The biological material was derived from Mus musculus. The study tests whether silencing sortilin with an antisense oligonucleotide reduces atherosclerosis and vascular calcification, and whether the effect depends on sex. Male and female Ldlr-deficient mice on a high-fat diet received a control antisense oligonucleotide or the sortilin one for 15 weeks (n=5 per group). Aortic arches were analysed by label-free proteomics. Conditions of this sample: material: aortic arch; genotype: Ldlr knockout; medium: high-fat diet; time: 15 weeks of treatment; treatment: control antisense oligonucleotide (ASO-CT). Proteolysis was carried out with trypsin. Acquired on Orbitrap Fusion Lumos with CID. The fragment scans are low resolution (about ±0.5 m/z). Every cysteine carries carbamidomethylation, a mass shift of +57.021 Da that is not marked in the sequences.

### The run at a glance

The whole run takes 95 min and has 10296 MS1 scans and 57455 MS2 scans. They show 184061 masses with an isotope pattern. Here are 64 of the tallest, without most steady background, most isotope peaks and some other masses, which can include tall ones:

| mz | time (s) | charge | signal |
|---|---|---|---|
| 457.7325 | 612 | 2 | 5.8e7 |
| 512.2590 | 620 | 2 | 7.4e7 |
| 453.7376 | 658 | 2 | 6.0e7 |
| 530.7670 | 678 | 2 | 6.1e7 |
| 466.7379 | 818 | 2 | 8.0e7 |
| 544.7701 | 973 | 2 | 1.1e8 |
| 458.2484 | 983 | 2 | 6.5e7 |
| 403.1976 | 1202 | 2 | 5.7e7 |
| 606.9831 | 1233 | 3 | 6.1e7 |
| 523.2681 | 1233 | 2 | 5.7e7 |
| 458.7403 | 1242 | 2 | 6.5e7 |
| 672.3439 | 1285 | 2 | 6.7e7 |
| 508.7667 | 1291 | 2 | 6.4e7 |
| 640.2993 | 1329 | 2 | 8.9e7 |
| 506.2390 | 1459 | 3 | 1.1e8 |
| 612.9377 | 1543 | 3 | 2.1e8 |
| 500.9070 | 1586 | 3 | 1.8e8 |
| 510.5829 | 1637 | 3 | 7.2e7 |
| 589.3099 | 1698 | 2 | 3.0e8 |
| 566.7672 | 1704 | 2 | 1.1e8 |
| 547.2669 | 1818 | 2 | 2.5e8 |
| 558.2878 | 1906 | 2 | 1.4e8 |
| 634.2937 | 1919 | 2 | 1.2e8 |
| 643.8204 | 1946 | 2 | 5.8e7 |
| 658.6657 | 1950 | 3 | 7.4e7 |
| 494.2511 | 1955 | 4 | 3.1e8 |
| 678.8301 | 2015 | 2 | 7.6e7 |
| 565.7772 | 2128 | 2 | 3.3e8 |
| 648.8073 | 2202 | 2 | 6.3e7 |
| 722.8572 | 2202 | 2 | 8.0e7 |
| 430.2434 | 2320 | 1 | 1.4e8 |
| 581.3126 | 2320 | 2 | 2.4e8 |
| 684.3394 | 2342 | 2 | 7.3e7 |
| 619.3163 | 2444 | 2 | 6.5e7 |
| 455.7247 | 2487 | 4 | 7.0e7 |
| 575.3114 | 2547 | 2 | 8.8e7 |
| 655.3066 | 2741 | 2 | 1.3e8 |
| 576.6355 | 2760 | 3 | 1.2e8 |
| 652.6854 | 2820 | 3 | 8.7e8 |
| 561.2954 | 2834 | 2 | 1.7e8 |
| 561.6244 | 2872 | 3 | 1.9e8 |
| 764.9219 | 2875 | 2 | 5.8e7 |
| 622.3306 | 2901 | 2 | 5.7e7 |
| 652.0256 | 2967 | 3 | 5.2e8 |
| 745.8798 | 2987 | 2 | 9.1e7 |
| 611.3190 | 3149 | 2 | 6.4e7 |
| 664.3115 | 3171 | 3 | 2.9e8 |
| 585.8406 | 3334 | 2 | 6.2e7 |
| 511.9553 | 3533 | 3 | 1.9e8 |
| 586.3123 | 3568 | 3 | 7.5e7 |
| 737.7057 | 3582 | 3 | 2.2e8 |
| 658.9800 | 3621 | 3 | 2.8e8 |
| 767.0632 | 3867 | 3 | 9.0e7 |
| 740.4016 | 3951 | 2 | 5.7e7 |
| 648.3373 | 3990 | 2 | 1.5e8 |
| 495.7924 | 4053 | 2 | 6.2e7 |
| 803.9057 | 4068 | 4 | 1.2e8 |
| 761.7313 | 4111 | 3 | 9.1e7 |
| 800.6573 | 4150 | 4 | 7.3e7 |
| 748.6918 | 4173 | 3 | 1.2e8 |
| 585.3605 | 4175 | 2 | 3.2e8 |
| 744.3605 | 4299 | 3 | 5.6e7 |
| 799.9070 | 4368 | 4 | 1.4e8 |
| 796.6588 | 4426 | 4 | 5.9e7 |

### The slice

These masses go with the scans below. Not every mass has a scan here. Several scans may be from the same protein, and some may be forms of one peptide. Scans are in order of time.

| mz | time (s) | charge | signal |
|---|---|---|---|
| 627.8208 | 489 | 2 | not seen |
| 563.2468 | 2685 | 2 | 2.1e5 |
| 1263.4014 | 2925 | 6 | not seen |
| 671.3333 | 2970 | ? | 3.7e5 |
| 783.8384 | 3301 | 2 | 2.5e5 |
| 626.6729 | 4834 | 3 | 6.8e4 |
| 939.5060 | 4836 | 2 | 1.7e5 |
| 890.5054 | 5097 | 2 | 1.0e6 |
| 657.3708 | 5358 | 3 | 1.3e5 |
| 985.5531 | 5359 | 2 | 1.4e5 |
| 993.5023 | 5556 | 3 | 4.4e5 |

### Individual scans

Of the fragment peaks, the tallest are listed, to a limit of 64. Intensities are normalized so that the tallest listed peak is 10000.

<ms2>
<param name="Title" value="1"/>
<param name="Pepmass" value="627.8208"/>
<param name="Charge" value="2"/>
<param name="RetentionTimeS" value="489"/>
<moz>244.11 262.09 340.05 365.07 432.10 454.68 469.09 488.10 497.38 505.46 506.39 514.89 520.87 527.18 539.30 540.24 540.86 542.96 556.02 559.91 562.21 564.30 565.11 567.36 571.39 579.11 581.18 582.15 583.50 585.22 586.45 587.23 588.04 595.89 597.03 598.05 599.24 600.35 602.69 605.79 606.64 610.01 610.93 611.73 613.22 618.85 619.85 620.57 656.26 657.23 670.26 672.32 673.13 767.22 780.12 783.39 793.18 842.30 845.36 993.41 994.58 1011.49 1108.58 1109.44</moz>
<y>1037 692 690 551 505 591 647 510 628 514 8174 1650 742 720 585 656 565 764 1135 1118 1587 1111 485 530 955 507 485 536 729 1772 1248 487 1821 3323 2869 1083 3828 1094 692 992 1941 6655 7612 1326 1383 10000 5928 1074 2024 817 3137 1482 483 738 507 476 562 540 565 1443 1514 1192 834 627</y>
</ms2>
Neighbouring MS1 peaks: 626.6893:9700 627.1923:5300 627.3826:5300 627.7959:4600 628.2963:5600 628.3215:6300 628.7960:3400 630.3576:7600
Peak assignments:
ion	m/z
y2 +DK	262.09
y4 +PE	488.10
y5 +P	585.22
y6 +A	656.26
b5	599.24
b6 +A	670.26
b7 +P	767.22
b9 +PE	993.41
b10 +D	1108.58
y2-H2O	244.11
y5-H2O	567.36
b5-H2O	581.18
b5-NH3	582.15
parent-H2O(2+)	618.85
b5 iso1	600.35
y6 iso1	657.23
b10 iso1	1109.44
Likeliest peptide: VVREDAPPEDK (firm, 99%)
Source protein: Phosphatidate cytidylyltransferase 2 (Cds2, Q99L43)

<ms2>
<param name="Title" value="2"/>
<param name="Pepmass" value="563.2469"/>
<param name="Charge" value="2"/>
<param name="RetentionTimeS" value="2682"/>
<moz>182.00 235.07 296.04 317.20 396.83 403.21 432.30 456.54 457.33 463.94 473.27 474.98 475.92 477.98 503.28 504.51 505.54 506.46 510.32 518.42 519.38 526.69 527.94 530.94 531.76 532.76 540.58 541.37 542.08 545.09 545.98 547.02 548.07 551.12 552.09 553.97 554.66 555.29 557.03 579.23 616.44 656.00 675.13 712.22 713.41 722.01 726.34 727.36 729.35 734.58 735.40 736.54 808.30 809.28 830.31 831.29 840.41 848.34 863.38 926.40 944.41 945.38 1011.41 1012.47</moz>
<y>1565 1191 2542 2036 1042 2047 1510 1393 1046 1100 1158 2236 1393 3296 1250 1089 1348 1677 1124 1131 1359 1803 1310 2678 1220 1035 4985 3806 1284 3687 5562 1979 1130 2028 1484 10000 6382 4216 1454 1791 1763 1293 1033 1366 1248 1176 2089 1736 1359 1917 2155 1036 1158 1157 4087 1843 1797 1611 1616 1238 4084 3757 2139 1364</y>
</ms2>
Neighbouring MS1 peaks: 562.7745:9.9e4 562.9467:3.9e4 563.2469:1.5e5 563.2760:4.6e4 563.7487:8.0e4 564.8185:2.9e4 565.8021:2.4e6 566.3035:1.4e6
Peak assignments:
ion	m/z
y1 +Y	182.00
y2 +N	296.04
y4 +IT	510.32
y7 +ESH	863.38
y7(2+)	432.30
b6	729.35
b7 +T	830.31
b8 +N	944.41
b8-H2O	926.40
a2	235.07
parent-H2O(2+)	553.97
b7 iso1	831.29
Likeliest peptide: DFESHITNY (firm, 99%)
Source protein: Eukaryotic translation initiation factor 3 subunit C (Eif3c, Q8R1B4)

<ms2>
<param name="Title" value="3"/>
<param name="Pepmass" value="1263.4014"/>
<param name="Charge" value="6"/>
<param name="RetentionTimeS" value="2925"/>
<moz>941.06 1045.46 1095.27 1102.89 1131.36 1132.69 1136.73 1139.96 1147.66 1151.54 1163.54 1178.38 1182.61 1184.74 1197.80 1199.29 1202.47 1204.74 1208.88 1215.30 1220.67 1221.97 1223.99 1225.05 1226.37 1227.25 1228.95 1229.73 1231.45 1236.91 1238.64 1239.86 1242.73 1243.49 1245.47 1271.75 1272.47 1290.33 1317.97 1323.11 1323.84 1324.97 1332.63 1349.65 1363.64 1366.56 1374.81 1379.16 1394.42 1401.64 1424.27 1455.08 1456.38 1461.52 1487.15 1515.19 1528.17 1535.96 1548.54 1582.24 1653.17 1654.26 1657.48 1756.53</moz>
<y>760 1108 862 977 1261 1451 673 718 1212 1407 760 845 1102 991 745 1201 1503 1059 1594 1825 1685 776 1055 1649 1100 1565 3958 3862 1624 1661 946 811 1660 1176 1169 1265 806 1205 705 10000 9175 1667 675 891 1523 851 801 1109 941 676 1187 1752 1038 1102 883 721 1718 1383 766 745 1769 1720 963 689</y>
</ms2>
Peak assignments: none
Likeliest peptide: no confident match

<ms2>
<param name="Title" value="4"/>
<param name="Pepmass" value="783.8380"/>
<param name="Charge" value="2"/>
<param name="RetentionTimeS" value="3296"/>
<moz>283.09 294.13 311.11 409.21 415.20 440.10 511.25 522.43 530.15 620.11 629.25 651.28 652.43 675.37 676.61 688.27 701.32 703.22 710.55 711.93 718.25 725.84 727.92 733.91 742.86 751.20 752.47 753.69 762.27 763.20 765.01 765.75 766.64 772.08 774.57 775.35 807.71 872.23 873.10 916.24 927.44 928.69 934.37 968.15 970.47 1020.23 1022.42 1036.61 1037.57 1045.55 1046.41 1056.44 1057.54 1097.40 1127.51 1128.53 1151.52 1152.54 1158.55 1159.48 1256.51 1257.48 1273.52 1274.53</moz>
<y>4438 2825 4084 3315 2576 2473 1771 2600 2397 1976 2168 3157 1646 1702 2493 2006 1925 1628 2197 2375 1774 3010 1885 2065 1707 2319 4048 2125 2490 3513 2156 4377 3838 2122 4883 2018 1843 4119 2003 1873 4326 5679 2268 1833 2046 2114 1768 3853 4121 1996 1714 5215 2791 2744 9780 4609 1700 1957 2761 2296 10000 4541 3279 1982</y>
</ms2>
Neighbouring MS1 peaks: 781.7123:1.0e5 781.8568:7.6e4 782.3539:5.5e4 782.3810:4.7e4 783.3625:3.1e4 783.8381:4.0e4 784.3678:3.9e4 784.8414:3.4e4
Peak assignments:
ion	m/z
y2 +FK	294.13
y3 +D	409.21
y4 +L	522.43
y5 +E	651.28
y7 +M(ox)E	927.44
y8 +E	1056.44
y9 +A	1127.51
y10 +E	1256.51
y11(2+) +Y	710.55
b2 +FY	311.11
b3 +E	440.10
b4 +A	511.25
b7 +EM(ox)E	916.24
b9 +EL	1158.55
b10 +D	1273.52
a2	283.09
parent-H2O(2+)	774.57
y5 iso1	652.43
y8 iso1	1057.54
y9 iso1	1128.53
b9 iso1	1159.48
y10 iso1	1257.48
b10 iso1	1274.53
Likeliest peptide: FYEAEM(ox)EELDFK (firm, 99%)
Source protein: NK13 (Serpinb6b, O08804)

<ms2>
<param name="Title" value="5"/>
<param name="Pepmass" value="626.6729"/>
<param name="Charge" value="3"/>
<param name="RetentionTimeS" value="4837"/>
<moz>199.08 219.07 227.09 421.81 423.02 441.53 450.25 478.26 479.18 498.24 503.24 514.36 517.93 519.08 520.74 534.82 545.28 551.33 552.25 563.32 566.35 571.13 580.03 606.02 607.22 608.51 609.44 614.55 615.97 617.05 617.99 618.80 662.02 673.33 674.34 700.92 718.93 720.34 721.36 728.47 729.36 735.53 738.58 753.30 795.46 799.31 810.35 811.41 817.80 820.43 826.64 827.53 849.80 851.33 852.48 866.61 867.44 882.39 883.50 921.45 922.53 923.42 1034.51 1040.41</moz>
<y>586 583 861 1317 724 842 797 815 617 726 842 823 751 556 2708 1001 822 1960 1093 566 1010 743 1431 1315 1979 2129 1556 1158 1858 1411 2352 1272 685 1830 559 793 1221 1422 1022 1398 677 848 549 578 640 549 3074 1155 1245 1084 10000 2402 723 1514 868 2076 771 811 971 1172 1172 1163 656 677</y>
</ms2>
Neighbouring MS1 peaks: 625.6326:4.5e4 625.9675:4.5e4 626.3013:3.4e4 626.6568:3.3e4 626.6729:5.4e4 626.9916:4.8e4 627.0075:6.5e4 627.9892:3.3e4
Peak assignments:
ion	m/z
y7	753.30
y8 +G	810.35
y14(2+)	728.47
y16(2+) +PV	826.64
b2 +LI	227.09
b9(2+)	478.26
b17(2+)	866.61
a2	199.08
b10(2+) or y10-H2O(2+)	534.82
y8 iso1	811.41
Likeliest peptide: LIPVPANSYLGFSIDSGK (good, 90%)
Source protein: a variant or close relative of Integrin alpha-7 (Itga7, Q61738)

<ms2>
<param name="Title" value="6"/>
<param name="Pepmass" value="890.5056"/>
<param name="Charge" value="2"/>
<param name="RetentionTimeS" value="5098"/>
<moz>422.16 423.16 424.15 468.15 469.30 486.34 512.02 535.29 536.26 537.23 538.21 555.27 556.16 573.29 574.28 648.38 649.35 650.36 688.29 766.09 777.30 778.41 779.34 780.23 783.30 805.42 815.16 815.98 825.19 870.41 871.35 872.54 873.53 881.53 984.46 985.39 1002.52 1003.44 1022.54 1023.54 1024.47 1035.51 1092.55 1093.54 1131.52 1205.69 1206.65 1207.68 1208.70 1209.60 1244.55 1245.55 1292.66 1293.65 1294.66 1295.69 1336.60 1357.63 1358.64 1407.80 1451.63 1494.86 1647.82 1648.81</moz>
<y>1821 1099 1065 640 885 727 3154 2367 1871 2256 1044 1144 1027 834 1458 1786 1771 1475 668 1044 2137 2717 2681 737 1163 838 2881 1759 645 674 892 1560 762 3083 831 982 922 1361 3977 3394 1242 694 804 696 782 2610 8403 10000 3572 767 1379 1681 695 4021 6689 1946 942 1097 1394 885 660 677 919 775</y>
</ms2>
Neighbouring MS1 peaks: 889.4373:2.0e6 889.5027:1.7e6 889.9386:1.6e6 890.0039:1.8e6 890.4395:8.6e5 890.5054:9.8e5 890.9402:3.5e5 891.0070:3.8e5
Peak assignments:
ion	m/z
y4	536.26
y5 +I	649.35
y10	1245.55
b6	535.29
b7 +L	648.38
b11	1131.52
y3-NH3	422.16
y6 or b8	777.30
b9-H2O or y7-H2O	872.54
y8 or b10	1003.44
parent-H2O(2+)	881.53
Likeliest peptide: GAHAVVLELLQIPYEK (fair, 70%) / something unlisted (speculative, 30%)
Source protein: Inositol 1,4,5-trisphosphate-gated calcium channel ITPR1 (Itpr1, P11881), if the peptide is right

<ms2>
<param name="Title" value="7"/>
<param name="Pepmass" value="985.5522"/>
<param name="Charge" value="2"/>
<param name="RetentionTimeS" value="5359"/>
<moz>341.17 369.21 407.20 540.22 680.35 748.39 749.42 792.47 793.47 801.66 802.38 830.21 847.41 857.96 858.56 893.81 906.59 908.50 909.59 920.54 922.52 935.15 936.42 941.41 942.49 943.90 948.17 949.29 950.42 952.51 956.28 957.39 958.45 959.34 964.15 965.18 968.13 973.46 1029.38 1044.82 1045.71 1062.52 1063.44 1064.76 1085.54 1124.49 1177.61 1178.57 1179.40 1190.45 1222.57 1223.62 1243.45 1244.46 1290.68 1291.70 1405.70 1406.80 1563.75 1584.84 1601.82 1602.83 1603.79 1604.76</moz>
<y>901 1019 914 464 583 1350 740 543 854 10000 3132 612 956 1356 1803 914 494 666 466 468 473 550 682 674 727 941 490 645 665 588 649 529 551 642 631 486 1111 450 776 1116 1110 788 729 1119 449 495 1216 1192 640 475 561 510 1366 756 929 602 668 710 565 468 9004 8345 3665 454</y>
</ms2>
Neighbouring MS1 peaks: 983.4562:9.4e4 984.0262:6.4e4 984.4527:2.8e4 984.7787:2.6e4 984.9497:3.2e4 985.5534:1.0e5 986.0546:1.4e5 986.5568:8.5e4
Peak assignments:
ion	m/z
y3 +FLK	407.20
y6 +NNL	748.39
y7 +V	847.41
y9 +SQ	1062.52
y10 +D	1177.61
y11 +L	1290.68
y12 +D	1405.70
y14 +PV	1601.82
y14(2+)	801.66
y15(2+) +I	857.96
y16(2+) +A	893.81
b4	369.21
b7 +PVD	680.35
b8 +L	793.47
b9 +D	908.50
b12 +SQV	1222.57
b15 +NNL	1563.75
y8-NH3	958.45
y14-NH3	1584.84
a4	341.17
y6 iso1	749.42
b9 iso1	909.59
b12 iso1	1223.62
y11 iso1	1291.70
y12 iso1	1406.80
y14 iso1	1602.83
Likeliest peptide: AIAIPVDLDSQVNNLFLK (firm, 99%)
Source protein: Inositol 1,4,5-trisphosphate-gated calcium channel ITPR1 (Itpr1, P11881)

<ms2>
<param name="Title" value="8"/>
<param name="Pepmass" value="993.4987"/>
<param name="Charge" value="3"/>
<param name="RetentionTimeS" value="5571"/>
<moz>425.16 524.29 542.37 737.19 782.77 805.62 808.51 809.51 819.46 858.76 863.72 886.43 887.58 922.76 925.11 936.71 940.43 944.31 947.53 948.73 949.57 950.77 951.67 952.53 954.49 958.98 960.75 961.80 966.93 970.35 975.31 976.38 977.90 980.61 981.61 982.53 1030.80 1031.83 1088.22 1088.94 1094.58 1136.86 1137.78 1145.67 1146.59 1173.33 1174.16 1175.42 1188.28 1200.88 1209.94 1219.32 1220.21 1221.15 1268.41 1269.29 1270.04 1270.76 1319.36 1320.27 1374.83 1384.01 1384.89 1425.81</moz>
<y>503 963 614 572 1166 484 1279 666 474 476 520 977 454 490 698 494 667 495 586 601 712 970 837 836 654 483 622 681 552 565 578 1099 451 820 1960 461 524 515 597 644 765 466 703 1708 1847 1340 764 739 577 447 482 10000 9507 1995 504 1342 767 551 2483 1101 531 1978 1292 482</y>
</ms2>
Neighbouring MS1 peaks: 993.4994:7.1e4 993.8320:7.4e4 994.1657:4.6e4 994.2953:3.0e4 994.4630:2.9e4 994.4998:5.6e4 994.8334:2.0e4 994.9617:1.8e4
Peak assignments:
ion	m/z
y19(2+)	1030.80
y20(2+) +D	1088.22
y21(2+) +D	1145.67
y22(2+) +F	1219.32
y24(2+) +TV	1319.36
y25(2+) +E	1384.01
b5	542.37
b4-H2O	425.16
b5-H2O	524.29
Likeliest peptide: VLETVFDDVIMVDVLDSGDSAHLTLM(ox)K (fair, 80%) / VLETVFDDVIM(ox)VDVLDSGDSAHLTLMK (speculative, 10%)
Source protein: Glycogenin-1 (Gyg1, Q9R062)

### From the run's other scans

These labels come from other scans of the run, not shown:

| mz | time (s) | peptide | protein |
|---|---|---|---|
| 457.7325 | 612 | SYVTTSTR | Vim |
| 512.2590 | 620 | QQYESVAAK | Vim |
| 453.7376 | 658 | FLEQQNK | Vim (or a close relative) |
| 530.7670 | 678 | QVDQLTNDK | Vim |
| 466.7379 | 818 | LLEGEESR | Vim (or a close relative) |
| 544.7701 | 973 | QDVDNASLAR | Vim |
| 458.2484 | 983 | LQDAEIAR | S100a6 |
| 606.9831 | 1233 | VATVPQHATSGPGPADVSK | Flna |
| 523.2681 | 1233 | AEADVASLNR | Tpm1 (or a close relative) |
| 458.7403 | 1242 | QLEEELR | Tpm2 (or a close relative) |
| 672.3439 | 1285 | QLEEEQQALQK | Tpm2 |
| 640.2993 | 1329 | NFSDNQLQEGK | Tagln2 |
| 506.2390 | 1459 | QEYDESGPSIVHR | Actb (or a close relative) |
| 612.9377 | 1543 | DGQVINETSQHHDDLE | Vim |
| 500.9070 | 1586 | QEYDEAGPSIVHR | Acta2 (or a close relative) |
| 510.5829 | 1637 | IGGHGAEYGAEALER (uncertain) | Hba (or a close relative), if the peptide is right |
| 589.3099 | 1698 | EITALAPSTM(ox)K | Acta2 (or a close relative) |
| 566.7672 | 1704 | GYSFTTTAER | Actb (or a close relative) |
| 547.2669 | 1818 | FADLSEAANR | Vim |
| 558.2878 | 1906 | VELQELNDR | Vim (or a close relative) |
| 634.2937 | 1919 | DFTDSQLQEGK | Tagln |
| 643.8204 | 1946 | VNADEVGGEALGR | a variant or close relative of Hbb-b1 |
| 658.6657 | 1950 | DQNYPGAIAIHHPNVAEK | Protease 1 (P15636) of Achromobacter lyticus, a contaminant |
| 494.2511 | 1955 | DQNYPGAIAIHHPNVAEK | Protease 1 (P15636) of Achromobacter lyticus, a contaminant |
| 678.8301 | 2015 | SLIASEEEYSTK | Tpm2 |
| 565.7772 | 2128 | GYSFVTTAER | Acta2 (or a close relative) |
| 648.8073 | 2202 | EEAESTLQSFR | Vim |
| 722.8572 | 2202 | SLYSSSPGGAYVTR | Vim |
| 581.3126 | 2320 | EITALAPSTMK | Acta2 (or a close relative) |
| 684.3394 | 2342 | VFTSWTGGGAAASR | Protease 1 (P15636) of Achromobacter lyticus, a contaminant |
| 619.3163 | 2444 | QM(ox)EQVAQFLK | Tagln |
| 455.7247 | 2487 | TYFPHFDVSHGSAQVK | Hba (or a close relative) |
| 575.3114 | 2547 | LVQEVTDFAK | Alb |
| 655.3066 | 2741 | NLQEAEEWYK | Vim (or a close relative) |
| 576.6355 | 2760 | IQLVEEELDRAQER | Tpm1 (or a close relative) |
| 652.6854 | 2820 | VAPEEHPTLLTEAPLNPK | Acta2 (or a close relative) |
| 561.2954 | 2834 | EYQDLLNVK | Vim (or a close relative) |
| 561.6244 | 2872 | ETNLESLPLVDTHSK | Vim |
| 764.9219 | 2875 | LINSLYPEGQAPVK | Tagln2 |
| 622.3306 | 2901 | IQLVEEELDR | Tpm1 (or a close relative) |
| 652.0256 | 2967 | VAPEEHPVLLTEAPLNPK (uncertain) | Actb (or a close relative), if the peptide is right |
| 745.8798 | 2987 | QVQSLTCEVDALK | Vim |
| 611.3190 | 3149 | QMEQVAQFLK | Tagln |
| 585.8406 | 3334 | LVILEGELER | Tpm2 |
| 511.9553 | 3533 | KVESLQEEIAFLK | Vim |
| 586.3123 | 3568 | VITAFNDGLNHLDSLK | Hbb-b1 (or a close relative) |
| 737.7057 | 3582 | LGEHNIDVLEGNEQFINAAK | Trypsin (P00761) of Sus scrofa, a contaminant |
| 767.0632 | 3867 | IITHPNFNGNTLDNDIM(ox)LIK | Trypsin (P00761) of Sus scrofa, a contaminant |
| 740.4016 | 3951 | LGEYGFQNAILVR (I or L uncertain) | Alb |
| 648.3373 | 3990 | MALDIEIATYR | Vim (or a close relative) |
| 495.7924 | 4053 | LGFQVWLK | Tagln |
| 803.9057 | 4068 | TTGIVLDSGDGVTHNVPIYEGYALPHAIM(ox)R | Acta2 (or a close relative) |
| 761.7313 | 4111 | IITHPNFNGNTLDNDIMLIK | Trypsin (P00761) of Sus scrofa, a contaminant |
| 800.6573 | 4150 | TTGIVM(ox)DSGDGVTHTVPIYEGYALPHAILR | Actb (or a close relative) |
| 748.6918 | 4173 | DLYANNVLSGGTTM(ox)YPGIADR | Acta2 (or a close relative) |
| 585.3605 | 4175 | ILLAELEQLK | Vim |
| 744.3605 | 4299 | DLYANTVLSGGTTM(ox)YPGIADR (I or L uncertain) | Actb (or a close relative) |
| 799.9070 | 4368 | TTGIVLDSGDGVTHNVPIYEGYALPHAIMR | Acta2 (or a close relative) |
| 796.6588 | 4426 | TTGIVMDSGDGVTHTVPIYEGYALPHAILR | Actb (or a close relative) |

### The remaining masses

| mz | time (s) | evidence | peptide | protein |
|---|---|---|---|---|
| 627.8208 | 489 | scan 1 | VVREDAPPEDK | Cds2 |
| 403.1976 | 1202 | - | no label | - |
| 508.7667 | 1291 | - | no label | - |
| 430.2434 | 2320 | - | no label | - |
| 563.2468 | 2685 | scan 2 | DFESHITNY | Eif3c |
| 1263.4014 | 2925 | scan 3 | no label | - |
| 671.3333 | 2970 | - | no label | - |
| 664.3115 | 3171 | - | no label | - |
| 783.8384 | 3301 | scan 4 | FYEAEM(ox)EELDFK | Serpinb6b |
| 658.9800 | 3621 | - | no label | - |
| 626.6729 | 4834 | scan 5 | LIPVPANSYLGFSIDSGK | a variant or close relative of Itga7 |
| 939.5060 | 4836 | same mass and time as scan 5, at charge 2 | LIPVPANSYLGFSIDSGK | a variant or close relative of Itga7 |
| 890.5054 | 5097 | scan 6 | GAHAVVLELLQIPYEK (uncertain) | Itpr1, if the peptide is right |
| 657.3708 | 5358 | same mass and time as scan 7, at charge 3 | AIAIPVDLDSQVNNLFLK | Itpr1 |
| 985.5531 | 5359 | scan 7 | AIAIPVDLDSQVNNLFLK | Itpr1 |
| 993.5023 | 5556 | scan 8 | VLETVFDDVIMVDVLDSGDSAHLTLM(ox)K (site uncertain) | Gyg1 |